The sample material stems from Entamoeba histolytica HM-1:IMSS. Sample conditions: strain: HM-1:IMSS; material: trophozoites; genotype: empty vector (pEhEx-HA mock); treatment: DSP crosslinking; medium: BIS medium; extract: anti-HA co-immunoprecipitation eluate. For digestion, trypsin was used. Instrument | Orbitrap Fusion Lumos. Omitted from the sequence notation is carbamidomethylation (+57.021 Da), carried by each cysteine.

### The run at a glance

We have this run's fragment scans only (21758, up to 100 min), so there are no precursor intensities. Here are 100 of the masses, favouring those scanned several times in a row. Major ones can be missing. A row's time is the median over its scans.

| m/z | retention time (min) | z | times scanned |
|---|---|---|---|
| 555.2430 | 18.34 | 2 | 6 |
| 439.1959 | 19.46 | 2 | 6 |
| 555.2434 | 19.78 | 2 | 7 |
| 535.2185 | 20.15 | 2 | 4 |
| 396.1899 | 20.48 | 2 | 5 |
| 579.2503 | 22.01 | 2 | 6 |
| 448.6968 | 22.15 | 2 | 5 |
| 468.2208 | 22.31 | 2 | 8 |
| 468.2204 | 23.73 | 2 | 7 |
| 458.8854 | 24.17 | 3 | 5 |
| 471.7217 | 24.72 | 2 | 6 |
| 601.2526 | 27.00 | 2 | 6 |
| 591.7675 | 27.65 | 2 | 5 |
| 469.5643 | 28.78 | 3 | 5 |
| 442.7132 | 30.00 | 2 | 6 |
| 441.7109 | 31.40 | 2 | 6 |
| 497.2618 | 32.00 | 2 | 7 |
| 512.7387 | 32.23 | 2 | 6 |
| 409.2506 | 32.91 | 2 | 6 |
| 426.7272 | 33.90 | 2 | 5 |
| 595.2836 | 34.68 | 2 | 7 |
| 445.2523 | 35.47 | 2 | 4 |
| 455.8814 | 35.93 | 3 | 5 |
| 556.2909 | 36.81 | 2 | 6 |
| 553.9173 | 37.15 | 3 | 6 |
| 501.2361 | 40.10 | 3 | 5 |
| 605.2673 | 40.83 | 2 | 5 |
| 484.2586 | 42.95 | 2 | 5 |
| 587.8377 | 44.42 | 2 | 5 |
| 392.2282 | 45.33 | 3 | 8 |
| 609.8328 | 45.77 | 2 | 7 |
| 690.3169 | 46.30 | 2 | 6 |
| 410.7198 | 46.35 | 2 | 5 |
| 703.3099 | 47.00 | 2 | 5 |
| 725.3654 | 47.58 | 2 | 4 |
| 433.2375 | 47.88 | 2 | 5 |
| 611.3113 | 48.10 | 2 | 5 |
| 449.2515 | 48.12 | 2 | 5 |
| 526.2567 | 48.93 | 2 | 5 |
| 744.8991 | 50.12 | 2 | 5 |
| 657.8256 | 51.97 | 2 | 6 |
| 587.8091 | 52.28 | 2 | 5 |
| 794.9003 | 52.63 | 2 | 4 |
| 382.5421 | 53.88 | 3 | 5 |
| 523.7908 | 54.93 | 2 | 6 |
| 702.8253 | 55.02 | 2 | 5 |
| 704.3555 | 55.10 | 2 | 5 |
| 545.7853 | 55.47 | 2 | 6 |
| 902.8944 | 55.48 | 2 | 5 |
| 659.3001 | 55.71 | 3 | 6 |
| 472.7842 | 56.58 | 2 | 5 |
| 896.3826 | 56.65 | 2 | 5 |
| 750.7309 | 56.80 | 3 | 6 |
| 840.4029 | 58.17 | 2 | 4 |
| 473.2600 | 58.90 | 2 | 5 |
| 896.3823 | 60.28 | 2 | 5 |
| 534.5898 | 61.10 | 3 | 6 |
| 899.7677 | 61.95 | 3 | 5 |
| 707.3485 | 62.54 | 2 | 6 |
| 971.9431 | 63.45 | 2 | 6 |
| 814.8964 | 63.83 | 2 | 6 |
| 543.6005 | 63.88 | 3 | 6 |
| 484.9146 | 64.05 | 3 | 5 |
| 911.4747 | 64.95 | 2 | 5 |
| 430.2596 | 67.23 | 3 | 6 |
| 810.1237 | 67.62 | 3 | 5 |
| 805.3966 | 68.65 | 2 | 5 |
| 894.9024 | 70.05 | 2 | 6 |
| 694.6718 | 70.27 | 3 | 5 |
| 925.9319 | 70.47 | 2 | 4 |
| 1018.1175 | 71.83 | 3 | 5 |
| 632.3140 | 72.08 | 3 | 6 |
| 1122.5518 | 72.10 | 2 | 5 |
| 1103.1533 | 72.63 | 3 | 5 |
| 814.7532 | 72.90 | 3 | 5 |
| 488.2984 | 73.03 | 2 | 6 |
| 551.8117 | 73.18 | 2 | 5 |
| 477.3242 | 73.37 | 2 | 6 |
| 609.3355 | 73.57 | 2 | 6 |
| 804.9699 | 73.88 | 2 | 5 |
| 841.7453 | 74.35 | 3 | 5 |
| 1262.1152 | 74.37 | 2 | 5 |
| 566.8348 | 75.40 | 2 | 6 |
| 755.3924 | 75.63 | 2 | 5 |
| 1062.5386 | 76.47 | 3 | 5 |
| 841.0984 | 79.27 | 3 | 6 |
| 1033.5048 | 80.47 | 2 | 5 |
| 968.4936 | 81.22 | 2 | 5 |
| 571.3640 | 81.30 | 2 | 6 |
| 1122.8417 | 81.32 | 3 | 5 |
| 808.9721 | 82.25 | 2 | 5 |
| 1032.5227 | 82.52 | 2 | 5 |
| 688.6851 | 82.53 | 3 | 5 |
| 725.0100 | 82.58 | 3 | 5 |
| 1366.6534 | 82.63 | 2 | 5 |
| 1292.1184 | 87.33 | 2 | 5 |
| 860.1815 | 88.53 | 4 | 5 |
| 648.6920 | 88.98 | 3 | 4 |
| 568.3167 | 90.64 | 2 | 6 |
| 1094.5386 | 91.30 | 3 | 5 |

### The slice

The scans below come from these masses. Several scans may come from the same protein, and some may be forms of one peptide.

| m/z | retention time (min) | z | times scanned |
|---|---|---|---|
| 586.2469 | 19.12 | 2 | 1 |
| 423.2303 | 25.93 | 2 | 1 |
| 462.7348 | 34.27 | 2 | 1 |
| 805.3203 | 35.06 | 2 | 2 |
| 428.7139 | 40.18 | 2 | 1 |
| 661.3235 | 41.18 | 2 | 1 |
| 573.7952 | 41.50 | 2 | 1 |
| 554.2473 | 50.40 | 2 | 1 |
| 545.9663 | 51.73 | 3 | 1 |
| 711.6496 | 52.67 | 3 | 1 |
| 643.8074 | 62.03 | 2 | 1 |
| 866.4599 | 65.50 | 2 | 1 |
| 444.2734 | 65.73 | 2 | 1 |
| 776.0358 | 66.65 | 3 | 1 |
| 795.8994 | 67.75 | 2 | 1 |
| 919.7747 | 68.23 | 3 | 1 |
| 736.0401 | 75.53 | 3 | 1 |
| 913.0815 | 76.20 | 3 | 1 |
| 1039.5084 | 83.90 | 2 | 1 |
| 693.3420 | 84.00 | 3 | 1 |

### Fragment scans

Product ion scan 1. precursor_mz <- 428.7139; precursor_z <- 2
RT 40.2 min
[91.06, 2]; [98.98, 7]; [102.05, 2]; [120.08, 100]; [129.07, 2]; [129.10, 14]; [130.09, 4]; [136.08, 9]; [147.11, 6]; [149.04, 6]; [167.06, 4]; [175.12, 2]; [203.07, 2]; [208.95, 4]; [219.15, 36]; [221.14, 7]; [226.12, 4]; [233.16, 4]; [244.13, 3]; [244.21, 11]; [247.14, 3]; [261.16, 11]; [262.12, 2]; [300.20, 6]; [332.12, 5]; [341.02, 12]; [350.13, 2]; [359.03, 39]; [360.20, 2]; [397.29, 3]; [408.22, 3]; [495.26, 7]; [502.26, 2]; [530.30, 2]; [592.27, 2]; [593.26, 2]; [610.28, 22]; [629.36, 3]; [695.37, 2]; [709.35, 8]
Possible peptides:
1. FVDSFNK	0.99
Fragment ions: imm(F) at 120.08, y1-H2O at 129.10, y1-NH3 at 130.09, y1 at 147.11, internal DS at 203.07, a2 at 219.15, y2-NH3 at 244.13, b2 at 247.14, y2 at 261.16, internal FN at 262.12, internal DSF-H2O at 332.12, internal DSF at 350.13, y3 at 408.22, y4 at 495.26, y5-H2O at 592.27, y5-NH3 at 593.26, y5 at 610.28, y6 at 709.35

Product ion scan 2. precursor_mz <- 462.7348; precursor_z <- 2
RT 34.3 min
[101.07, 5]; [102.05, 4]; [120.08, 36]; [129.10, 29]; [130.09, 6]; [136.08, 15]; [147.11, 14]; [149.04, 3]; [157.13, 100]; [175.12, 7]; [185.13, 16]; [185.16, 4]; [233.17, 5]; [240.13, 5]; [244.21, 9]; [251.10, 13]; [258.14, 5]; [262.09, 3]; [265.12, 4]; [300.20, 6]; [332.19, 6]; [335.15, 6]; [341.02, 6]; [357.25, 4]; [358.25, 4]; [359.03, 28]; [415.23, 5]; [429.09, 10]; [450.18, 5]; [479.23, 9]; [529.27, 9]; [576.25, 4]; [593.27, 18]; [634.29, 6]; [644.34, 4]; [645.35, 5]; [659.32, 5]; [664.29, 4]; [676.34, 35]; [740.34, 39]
Possible peptides:
1. AIFNM(ox)NAK	0.99
Fragment ions: imm(F) at 120.08, y1-H2O at 129.10, y1-NH3 at 130.09, y1 at 147.11, a2 at 157.13, b2 at 185.13, internal NM(ox) at 262.09, b3 at 332.19, y4-CH4SO at 415.23, y4 at 479.23, y5-CH4SO at 529.27, b5-NH3 at 576.25, b5 at 593.27, y6-CH4SO at 676.34, y6 at 740.34

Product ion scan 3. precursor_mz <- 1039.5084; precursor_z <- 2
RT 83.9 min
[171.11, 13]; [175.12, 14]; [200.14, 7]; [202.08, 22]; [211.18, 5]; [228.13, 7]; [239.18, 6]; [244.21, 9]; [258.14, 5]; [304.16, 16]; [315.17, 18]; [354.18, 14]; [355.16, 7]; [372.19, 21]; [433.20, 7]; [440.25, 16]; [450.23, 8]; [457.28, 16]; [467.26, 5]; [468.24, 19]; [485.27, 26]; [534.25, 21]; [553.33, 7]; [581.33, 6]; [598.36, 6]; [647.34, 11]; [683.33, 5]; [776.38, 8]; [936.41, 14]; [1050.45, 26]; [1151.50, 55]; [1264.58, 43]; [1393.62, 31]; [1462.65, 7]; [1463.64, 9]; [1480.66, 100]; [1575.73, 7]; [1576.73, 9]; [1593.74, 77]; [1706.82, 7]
Possible peptides:
1. GISNILSELTNCEITEER	0.99
Fragment ions: b2 at 171.11, y1 at 175.12, internal NI-CO at 200.14, internal SN at 202.08, internal NI at 228.13, b3 at 258.14, y2 at 304.16, internal ISN at 315.17, b4-H2O at 354.18, b4-NH3 at 355.16, b4 at 372.19, y3 at 433.20, a5 at 457.28, b5-H2O at 467.26, b5-NH3 at 468.24, b5 at 485.27, y4 at 534.25, b6-NH3 at 581.33, b6 at 598.36, y5 at 647.34, y6 at 776.38, y7 at 936.41, y8 at 1050.45, y9 at 1151.50, y10 at 1264.58, y11 at 1393.62, y12-H2O at 1462.65, y12-NH3 at 1463.64, y12 at 1480.66, y13-H2O at 1575.73, y13-NH3 at 1576.73, y13 at 1593.74, y14 at 1706.82

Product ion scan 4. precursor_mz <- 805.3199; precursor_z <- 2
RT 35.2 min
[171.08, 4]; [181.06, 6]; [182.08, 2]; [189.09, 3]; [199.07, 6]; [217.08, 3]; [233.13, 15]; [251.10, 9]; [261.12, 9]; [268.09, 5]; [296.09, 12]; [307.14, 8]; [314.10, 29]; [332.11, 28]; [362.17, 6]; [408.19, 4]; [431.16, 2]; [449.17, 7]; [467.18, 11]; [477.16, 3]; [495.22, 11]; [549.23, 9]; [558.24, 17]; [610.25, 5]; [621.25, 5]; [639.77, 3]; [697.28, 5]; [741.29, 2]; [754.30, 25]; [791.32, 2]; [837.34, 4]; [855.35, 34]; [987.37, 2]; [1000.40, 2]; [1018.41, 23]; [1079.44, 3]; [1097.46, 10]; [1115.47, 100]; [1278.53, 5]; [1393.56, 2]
Possible peptides:
1. ESDYPYTGSDSTCK	0.99
Fragment ions: a2 at 189.09, b2-H2O at 199.07, b2 at 217.08, internal YP-CO at 233.13, internal YP at 261.12, y2 at 307.14, b3-H2O at 314.10, b3 at 332.11, internal PYT at 362.17, y3 at 408.19, b4-H2O at 477.16, y4 at 495.22, y10-H2O^2+ at 549.23, y10^2+ at 558.24, y5 at 610.25, internal PYTGSD at 621.25, y11^2+ at 639.77, y6 at 697.28, y7 at 754.30, y8-H2O at 837.34, y8 at 855.35, y9 at 1018.41, y10-H2O at 1097.46, y10 at 1115.47, y11 at 1278.53, y12 at 1393.56

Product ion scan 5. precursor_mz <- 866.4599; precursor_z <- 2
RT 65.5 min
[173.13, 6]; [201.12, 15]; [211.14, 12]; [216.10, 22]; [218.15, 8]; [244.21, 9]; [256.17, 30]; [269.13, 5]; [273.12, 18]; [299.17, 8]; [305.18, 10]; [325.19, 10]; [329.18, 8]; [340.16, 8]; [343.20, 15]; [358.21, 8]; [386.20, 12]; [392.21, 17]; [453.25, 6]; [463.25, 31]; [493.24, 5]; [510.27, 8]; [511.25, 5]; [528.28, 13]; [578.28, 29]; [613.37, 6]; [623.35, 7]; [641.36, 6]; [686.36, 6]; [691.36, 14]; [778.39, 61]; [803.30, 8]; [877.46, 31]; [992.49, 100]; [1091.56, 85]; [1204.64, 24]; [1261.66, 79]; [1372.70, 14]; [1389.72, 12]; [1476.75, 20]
Possible peptides:
1. AALSQGLVDVSIDASSAK	0.99
Fragment ions: y2-NH3 at 201.12, internal SQ at 216.10, y2 at 218.15, b3 at 256.17, internal SQG at 273.12, internal QGL at 299.17, y3 at 305.18, b4-H2O at 325.19, internal LSQ at 329.18, b4 at 343.20, internal LSQG at 386.20, y4 at 392.21, b5-H2O at 453.25, y5 at 463.25, b6-H2O at 510.27, b6-NH3 at 511.25, b6 at 528.28, y6 at 578.28, a7 at 613.37, b7-H2O at 623.35, b7 at 641.36, y14-H2O^2+ at 686.36, y7 at 691.36, y8 at 778.39, y9 at 877.46, y10 at 992.49, y11 at 1091.56, y12 at 1204.64, y13 at 1261.66, y14-NH3 at 1372.70, y14 at 1389.72, y15 at 1476.75

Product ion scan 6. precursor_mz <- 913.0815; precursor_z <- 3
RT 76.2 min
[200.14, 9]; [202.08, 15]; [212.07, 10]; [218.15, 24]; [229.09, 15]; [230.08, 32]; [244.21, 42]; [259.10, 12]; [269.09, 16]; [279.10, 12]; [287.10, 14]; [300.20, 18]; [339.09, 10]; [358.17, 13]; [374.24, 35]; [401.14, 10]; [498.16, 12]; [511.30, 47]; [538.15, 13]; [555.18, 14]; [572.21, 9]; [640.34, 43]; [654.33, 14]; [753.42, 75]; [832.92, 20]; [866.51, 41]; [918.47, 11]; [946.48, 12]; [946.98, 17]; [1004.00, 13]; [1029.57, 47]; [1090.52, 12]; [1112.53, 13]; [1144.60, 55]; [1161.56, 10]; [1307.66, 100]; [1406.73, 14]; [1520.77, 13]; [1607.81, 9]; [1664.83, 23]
Possible peptides:
1. DNGNNGCNGGLGSNVYDYIIEHGVAK	0.99
Fragment ions: y2-H2O at 200.14, a2 at 202.08, b2-H2O at 212.07, y2 at 218.15, internal NN at 229.09, b2 at 230.08, a3 at 259.10, b3-H2O at 269.09, internal YD at 279.10, b3 at 287.10, internal GSNV at 358.17, y4 at 374.24, b4 at 401.14, b5-NH3 at 498.16, y5 at 511.30, b6-NH3 at 555.18, b6 at 572.21, y6 at 640.34, y11^2+ at 654.33, y7 at 753.42, y15^2+ at 832.92, y8 at 866.51, y18^2+ at 946.48, y18^2+ isotope at 946.98, y9 at 1029.57, y10 at 1144.60, y11 at 1307.66, y12 at 1406.73, y13 at 1520.77, y14 at 1607.81, y15 at 1664.83

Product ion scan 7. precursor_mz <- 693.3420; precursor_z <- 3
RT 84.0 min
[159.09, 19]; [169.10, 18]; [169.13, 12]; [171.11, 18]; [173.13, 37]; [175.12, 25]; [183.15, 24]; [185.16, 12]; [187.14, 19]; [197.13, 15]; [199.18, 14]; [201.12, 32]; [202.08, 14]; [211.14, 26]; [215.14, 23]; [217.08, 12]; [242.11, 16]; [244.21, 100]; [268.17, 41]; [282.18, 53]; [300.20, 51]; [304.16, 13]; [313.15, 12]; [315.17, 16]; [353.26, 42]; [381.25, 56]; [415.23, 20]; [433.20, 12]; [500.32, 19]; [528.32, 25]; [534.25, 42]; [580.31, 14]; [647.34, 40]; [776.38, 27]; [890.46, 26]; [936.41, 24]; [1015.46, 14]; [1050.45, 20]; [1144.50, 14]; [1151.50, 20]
Same neutral mass as scan 3, at another charge and at about the same time. The peaks in common include that scan's y2, y3, y4, y5, y6, y7, y8 and y9.
Possible peptides:
1. GISNILSELTNCEITEER	0.99
Fragment ions: b2 at 171.11, y1 at 175.12, y2 at 304.16, y5-H2O^2+ at 315.17, y3 at 433.20, y4 at 534.25, y5 at 647.34, y6 at 776.38, y7 at 936.41, y8 at 1050.45, y9 at 1151.50

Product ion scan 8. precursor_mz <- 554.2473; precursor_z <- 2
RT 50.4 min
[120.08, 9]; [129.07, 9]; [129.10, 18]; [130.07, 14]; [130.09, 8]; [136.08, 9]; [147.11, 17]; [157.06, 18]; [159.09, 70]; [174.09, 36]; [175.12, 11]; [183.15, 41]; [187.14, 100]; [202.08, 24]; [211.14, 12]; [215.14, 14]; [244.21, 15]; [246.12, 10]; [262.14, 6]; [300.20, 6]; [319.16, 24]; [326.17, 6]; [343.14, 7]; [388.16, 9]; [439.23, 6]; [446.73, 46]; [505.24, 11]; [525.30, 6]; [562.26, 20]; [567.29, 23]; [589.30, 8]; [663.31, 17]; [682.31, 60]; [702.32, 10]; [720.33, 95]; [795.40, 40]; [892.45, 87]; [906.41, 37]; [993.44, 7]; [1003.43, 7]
Possible peptides:
1. NSWGTGWGDK	0.99
Fragment ions: y1-H2O at 129.10, y1-NH3 at 130.09, y1 at 147.11, imm(W) at 159.09, a2 at 174.09, b2 at 202.08, y2 at 262.14, y3 at 319.16, b3 at 388.16, y4 at 505.24, y5 at 562.26, y6 at 663.31, y7-H2O at 702.32, y7 at 720.33, y8 at 906.41, y9 at 993.44

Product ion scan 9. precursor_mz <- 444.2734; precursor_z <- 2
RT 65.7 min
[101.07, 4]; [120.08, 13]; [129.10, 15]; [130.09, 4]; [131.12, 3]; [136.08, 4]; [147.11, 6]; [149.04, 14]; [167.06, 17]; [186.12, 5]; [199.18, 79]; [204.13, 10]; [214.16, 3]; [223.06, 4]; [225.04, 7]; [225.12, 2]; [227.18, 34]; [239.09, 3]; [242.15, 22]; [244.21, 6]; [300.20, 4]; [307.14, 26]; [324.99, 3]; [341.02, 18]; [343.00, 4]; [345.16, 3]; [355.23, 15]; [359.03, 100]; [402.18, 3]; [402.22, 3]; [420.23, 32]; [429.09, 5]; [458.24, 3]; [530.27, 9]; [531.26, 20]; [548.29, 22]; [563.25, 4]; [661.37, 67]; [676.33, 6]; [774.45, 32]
Possible peptides:
1. IIIQICK	0.99
Fragment ions: imm(Q) at 101.07, y1-H2O at 129.10, y1-NH3 at 130.09, y1 at 147.11, a2 at 199.18, internal IQ-CO at 214.16, b2 at 227.18, internal IQ at 242.15, y2 at 307.14, internal IIQ at 355.23, internal QIC at 402.18, y3-H2O at 402.22, y3 at 420.23, y4-H2O at 530.27, y4-NH3 at 531.26, y4 at 548.29, y5 at 661.37, y6 at 774.45

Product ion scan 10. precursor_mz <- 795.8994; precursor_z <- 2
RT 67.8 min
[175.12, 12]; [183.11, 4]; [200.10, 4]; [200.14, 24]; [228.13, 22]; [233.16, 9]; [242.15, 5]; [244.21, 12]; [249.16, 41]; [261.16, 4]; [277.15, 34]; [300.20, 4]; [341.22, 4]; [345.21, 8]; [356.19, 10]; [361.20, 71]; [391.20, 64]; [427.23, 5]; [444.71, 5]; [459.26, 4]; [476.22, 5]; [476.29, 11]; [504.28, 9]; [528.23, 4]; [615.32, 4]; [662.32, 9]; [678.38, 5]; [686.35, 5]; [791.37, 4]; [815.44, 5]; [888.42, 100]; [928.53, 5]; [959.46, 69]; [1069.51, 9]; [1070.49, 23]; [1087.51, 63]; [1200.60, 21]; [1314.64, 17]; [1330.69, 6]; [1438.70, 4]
Possible peptides:
1. YLNIQAPESVDWR	0.99
Fragment ions: y1 at 175.12, internal QA at 200.10, internal LN-CO at 200.14, internal LN at 228.13, internal IQ at 242.15, a2 at 249.16, b2 at 277.15, internal LNI at 341.22, internal NIQ at 356.19, y2 at 361.20, b3 at 391.20, internal NIQA at 427.23, y7^2+ at 444.71, y3 at 476.22, a4 at 476.29, b4 at 504.28, b5-NH3 at 615.32, y5 at 662.32, b6-NH3 at 686.35, y6 at 791.37, y7 at 888.42, y8 at 959.46, y9-H2O at 1069.51, y9-NH3 at 1070.49, y9 at 1087.51, y10 at 1200.60, y11 at 1314.64

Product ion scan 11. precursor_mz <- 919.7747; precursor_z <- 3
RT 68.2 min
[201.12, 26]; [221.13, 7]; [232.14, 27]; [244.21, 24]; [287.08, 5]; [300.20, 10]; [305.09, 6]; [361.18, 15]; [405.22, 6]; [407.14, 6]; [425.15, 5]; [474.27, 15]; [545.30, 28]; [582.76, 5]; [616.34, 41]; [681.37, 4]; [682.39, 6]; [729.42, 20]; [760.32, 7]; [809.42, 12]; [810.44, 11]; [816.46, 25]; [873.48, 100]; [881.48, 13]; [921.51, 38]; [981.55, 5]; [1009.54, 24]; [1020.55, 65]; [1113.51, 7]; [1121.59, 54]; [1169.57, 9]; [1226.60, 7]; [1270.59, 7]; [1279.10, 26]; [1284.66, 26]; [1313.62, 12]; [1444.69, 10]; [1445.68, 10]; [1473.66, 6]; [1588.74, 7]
Possible peptides:
1. VTPIRDQAQCGSCYTFGSLAALEGR	0.99
Fragment ions: b2 at 201.12, y2 at 232.14, internal CGS-H2O at 287.08, internal CGS at 305.09, y3 at 361.18, internal FGSL at 405.22, internal CYT-H2O at 407.14, internal CYT at 425.15, y4 at 474.27, y5 at 545.30, y6 at 616.34, internal PIRDQA at 681.37, b6 at 682.39, y7 at 729.42, b7 at 810.44, y8 at 816.46, y9 at 873.48, b8 at 881.48, a9 at 981.55, b9 at 1009.54, y10 at 1020.55, y11 at 1121.59, b10 at 1169.57, b11 at 1226.60, y23-NH3^2+ at 1270.59, y23^2+ at 1279.10, y12 at 1284.66, b12 at 1313.62, y13 at 1444.69, b13 at 1473.66, y15 at 1588.74

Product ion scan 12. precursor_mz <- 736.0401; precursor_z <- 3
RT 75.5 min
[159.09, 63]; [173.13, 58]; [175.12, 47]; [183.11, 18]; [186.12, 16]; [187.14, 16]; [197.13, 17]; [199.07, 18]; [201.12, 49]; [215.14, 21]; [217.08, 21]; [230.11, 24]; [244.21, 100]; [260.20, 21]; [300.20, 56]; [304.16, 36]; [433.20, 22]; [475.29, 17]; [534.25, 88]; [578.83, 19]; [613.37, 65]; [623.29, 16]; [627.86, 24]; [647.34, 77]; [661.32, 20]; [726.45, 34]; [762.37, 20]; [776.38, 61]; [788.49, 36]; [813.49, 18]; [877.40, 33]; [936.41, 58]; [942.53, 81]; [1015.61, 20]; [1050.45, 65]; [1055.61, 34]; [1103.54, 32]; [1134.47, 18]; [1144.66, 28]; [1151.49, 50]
Against scan 7, this peptide measures about 128.09 Da heavier. Shared peaks include that scan's y2, y3, y4, y5, y6, y7, y8 and y9.
Possible peptides:
1. KGISNILSELTNCEITEER	0.99
Fragment ions: y1 at 175.12, b2 at 186.12, internal LT-CO at 187.14, internal LT-H2O at 197.13, internal SE-H2O at 199.07, internal LT at 215.14, internal SE at 217.08, y2 at 304.16, y3 at 433.20, y4 at 534.25, b11^2+ at 578.83, b6 at 613.37, y5 at 647.34, b7 at 726.45, y6 at 776.38, b8 at 813.49, y7 at 936.41, b9 at 942.53, y8 at 1050.45, b10 at 1055.61, y9-NH3 at 1134.47, y9 at 1151.49
Further peaks fit a co-eluting peptide: SLQENLSLLSQLK, charge 2, m/z 736.92; its peaks: b2 at 201.12, y2 at 260.20, y4 at 475.29, y7 at 788.49, y9 at 1015.61, y10 at 1144.66

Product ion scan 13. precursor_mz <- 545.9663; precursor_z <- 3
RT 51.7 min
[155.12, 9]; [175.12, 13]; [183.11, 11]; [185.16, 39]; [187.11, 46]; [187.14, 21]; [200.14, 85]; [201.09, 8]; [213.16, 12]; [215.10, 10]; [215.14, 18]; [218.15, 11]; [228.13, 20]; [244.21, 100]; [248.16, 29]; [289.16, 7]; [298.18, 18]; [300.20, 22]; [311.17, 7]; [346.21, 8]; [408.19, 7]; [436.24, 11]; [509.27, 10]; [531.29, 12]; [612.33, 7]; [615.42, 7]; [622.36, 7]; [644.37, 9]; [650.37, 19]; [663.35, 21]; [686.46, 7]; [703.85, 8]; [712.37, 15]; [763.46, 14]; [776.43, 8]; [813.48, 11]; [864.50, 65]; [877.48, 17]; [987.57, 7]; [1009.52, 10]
Possible peptides:
1. IVAETLNNHILENR	0.99
Fragment ions: y1 at 175.12, a2 at 185.16, b2 at 213.16, y2 at 289.16, y4 at 531.29, y10^2+ at 612.33, y5 at 644.37, y12-NH3^2+ at 703.85, y12^2+ at 712.37, y8 at 1009.52
Further peaks fit a co-eluting peptide: NITITITSTK, charge 2, m/z 546.32; its peaks: b2 at 228.13, y2 at 248.16, y4 at 436.24, y6 at 650.37, y7 at 763.46, y8 at 864.50

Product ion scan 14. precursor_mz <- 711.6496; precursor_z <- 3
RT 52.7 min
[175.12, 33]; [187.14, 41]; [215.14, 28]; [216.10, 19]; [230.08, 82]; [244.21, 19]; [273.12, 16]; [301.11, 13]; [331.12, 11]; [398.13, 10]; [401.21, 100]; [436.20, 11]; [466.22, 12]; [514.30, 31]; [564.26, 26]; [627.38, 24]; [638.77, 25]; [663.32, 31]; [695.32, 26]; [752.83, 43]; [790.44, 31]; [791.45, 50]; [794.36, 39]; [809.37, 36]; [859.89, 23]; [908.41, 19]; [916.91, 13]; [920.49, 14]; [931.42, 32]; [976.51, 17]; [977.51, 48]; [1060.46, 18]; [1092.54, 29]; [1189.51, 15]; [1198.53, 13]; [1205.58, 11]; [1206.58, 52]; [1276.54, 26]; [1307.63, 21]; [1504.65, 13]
Possible peptides:
1. GGDANTLDLSEEHMVQCTR	0.99
Fragment ions: y1 at 175.12, internal NT at 216.10, b3 at 230.08, a4 at 273.12, b4 at 301.11, b5-NH3 at 398.13, y3 at 436.20, y7^2+ at 466.22, y4 at 564.26, y10^2+ at 638.77, y5 at 663.32, y11^2+ at 695.32, y12^2+ at 752.83, y6 at 794.36, y13^2+ at 809.37, y14^2+ at 859.89, y15-NH3^2+ at 908.41, y15^2+ at 916.91, y7 at 931.42, y8 at 1060.46, y9 at 1189.51, y10 at 1276.54, y12 at 1504.65
Further peaks fit a co-eluting peptide: ITNDGEYIIPER, charge 2, m/z 710.36; its peaks: b2 at 215.14, y3 at 401.21, y4 at 514.30, y5 at 627.38, y6 at 790.44, y8 at 976.51, y10 at 1205.58

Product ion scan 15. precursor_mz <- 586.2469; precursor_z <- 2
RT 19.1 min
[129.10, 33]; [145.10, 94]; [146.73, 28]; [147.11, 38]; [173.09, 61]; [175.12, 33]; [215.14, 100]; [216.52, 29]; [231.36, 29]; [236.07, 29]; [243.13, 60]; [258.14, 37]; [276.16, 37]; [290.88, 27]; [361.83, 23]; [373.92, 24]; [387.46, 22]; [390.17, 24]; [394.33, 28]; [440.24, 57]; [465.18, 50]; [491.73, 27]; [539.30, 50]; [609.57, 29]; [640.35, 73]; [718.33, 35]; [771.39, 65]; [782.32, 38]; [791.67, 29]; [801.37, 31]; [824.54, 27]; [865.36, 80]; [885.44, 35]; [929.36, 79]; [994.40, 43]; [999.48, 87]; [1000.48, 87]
Possible peptides:
1. LEM(ox)M(ox)TEEEK	0.99
Fragment ions: y1-H2O at 129.10, y1 at 147.11, a2 at 215.14, b2 at 243.13, y2-H2O at 258.14, y2 at 276.16, b3 at 390.17, y7^2+ at 465.18, y6-CH4SO at 718.33, y6 at 782.32, y7-CH4SO at 865.36, y7 at 929.36
Further peaks fit a co-eluting peptide: TAGGNMTVQHR, charge 2, m/z 586.29; its peaks: b2 at 173.09, y1 at 175.12, y3 at 440.24, y4 at 539.30, y5 at 640.35, y7 at 885.44, y9 at 999.48

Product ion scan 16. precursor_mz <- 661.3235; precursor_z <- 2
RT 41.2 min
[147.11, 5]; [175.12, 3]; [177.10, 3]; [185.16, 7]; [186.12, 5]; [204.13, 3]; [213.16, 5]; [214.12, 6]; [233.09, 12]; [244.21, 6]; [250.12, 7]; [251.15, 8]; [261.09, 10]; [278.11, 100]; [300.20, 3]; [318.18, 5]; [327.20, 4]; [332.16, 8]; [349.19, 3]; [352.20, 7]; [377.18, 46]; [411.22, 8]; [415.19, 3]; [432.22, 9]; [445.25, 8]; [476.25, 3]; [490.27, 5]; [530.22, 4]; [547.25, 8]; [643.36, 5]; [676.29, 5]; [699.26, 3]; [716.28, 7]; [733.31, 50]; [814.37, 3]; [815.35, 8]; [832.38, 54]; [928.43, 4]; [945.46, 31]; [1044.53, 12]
Possible peptides:
1. YNVIVGEDNNGK	0.99
Fragment ions: y1 at 147.11, internal VI-CO at 185.16, y2-H2O at 186.12, y2 at 204.13, internal VI at 213.16, internal NV at 214.12, a2 at 250.12, b2-NH3 at 261.09, b2 at 278.11, y3 at 318.18, internal NVI at 327.20, a3 at 349.19, b3 at 377.18, y4-NH3 at 415.19, y4 at 432.22, b4 at 490.27, y5-NH3 at 530.22, y5 at 547.25, y6 at 676.29, y7-NH3 at 716.28, y7 at 733.31, y8-H2O at 814.37, y8-NH3 at 815.35, y8 at 832.38, y9-NH3 at 928.43, y9 at 945.46, y10 at 1044.53

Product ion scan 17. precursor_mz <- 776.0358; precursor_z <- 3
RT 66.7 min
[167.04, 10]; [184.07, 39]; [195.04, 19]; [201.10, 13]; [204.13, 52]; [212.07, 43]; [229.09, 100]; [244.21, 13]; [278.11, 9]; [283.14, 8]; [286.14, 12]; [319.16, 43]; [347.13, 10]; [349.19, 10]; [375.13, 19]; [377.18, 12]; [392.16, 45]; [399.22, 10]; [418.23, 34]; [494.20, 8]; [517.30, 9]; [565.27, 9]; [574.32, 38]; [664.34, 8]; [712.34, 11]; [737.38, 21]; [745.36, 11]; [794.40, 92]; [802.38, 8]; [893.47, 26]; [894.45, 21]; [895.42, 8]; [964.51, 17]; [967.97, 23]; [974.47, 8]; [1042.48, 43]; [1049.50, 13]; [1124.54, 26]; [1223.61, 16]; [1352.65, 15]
Possible peptides:
1. NNYFALNHEVCAVGYGVVDGK	0.99
Fragment ions: a2 at 201.10, y2 at 204.13, b2-NH3 at 212.07, b2 at 229.09, internal NY at 278.11, y3 at 319.16, b3-NH3 at 375.13, internal VGYG at 377.18, b3 at 392.16, y4 at 418.23, y5 at 517.30, y6 at 574.32, y7 at 737.38, y14^2+ at 745.36, y8 at 794.40, y15^2+ at 802.38, y9 at 893.47, y10 at 964.51, y18^2+ at 967.97, y19^2+ at 1049.50, y11 at 1124.54, y12 at 1223.61, y13 at 1352.65

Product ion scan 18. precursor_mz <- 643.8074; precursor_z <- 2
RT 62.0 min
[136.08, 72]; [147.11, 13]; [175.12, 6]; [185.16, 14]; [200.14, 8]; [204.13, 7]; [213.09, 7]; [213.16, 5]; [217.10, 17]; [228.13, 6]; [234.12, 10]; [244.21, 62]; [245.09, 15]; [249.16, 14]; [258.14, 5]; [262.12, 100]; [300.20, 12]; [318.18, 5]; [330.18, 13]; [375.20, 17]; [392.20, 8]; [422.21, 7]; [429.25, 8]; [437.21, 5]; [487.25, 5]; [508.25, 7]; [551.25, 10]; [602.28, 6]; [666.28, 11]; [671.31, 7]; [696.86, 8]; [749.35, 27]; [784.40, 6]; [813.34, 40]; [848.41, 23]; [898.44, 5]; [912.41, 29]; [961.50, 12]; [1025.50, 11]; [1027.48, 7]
Possible peptides:
1. FNIVFDEM(ox)QK	0.99
Fragment ions: y1 at 147.11, internal IV-CO at 185.16, internal NI-CO at 200.14, internal IV at 213.16, internal NI at 228.13, a2 at 234.12, b2-NH3 at 245.09, y2-NH3 at 258.14, b2 at 262.12, b3 at 375.20, y3 at 422.21, y4-CH4SO at 487.25, y4 at 551.25, y5-CH4SO at 602.28, y5 at 666.28, y6-CH4SO at 749.35, y6 at 813.34, y7-CH4SO at 848.41, y7 at 912.41, y8-CH4SO at 961.50, y8 at 1025.50

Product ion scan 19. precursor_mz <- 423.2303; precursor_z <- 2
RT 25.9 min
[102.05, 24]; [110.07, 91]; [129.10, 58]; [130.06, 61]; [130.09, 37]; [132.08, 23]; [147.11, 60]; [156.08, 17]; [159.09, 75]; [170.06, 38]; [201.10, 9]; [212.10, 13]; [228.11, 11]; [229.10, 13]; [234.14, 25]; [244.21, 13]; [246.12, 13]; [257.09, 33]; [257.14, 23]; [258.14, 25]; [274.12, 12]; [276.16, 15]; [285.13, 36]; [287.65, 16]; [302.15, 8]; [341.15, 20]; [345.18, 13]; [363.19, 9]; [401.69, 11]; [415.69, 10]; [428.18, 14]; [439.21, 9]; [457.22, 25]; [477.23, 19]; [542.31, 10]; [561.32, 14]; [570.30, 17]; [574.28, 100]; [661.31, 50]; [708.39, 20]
Possible peptides:
1. HFTAIEK	0.99
Fragment ions: imm(E) at 102.05, imm(H) at 110.07, y1-H2O at 129.10, y1-NH3 at 130.09, y1 at 147.11, a2 at 257.14, y2-H2O at 258.14, y2 at 276.16, b2 at 285.13, b4-H2O at 439.21, b4 at 457.22, a5 at 542.31, y5 at 561.32, b5 at 570.30, y6 at 708.39
Further peaks fit a co-eluting peptide: WSPNESK, charge 2, m/z 424.20; its peaks: y2 at 234.14, b2 at 274.12, y3 at 363.19, y4 at 477.23, y5 at 574.28, y6 at 661.31

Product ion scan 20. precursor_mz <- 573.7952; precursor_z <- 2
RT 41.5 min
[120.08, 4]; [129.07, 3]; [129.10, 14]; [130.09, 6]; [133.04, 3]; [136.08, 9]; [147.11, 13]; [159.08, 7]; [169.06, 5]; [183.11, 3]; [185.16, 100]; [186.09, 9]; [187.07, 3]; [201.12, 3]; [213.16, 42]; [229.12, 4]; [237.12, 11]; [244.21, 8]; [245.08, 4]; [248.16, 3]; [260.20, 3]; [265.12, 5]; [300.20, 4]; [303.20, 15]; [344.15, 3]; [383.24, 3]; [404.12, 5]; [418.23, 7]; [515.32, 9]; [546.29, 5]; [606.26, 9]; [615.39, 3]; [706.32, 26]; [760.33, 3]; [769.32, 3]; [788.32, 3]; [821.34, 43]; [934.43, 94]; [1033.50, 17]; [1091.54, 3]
Possible peptides:
1. IVLDCQDGVK	0.99
Fragment ions: y1-H2O at 129.10, y1-NH3 at 130.09, imm(C(cam)) at 133.04, y1 at 147.11, a2 at 185.16, internal LD-CO at 201.12, b2 at 213.16, internal LD at 229.12, y3 at 303.20, internal DCQ at 404.12, y4 at 418.23, y5 at 546.29, y6 at 706.32, y7 at 821.34, y8 at 934.43, y9 at 1033.50

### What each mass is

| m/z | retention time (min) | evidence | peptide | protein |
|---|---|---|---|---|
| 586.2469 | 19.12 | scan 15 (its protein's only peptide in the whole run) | LEM(ox)M(ox)TEEEK | HMG box domain-containing protein (C4M3V7) (rests on one peptide) |
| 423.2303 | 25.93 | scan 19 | HFTAIEK | CP2 |
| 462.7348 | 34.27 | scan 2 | AIFNM(ox)NAK | CP2 |
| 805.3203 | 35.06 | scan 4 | ESDYPYTGSDSTCK | CP2 |
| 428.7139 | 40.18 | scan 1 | FVDSFNK | CP2 |
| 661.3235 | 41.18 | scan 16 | YNVIVGEDNNGK | Glucosamine 6-phosphate N-acetyltransferase (C4LVN5) |
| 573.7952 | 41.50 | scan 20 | IVLDCQDGVK | Glucosamine 6-phosphate N-acetyltransferase (C4LVN5) |
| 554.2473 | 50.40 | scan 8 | NSWGTGWGDK | CP2 |
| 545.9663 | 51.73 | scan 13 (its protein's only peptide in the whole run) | IVAETLNNHILENR | Nucleolar phosphoprotein Nopp34, putative (C4LU58) (rests on one peptide) |
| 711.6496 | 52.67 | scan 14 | GGDANTLDLSEEHMVQCTR | CP2 |
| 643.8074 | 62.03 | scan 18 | FNIVFDEM(ox)QK | Glucosamine 6-phosphate N-acetyltransferase (C4LVN5) |
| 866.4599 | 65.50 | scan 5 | AALSQGLVDVSIDASSAK | CP2 |
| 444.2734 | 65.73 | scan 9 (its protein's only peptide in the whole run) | IIIQICK | Haloacid dehalogenase-like hydrolase, putative (C4M9D2) (rests on one peptide) |
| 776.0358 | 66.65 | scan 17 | NNYFALNHEVCAVGYGVVDGK | CP2 (or a close relative) |
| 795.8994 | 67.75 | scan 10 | YLNIQAPESVDWR | CP2 |
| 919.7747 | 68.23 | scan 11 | VTPIRDQAQCGSCYTFGSLAALEGR | CP2 |
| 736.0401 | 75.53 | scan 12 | KGISNILSELTNCEITEER | Glucosamine 6-phosphate N-acetyltransferase (C4LVN5) |
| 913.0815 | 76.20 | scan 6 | DNGNNGCNGGLGSNVYDYIIEHGVAK | CP2 |
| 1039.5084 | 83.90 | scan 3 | GISNILSELTNCEITEER | Glucosamine 6-phosphate N-acetyltransferase (C4LVN5) |
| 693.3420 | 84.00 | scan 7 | GISNILSELTNCEITEER | Glucosamine 6-phosphate N-acetyltransferase (C4LVN5) |

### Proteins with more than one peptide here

- Scans 1, 2, 4, 5, 6, 8, 10, 11, 14, 17 and 19: 11 peptides of Cysteine proteinase 2 (CP2, Q01958). These scans cover residues 26-32, 37-51, 89-101, 106-130, 136-194, 219-236, 252-272 and 279-288 of its 315 residues. 1 of the peptides could also come from a close relative.
- Scans 3, 7, 12, 16, 18 and 20: 5 peptides of Glucosamine 6-phosphate N-acetyltransferase (EHI_186340, C4LVN5). These scans cover residues 29-57, 61-72 and 129-138 of its 159 residues.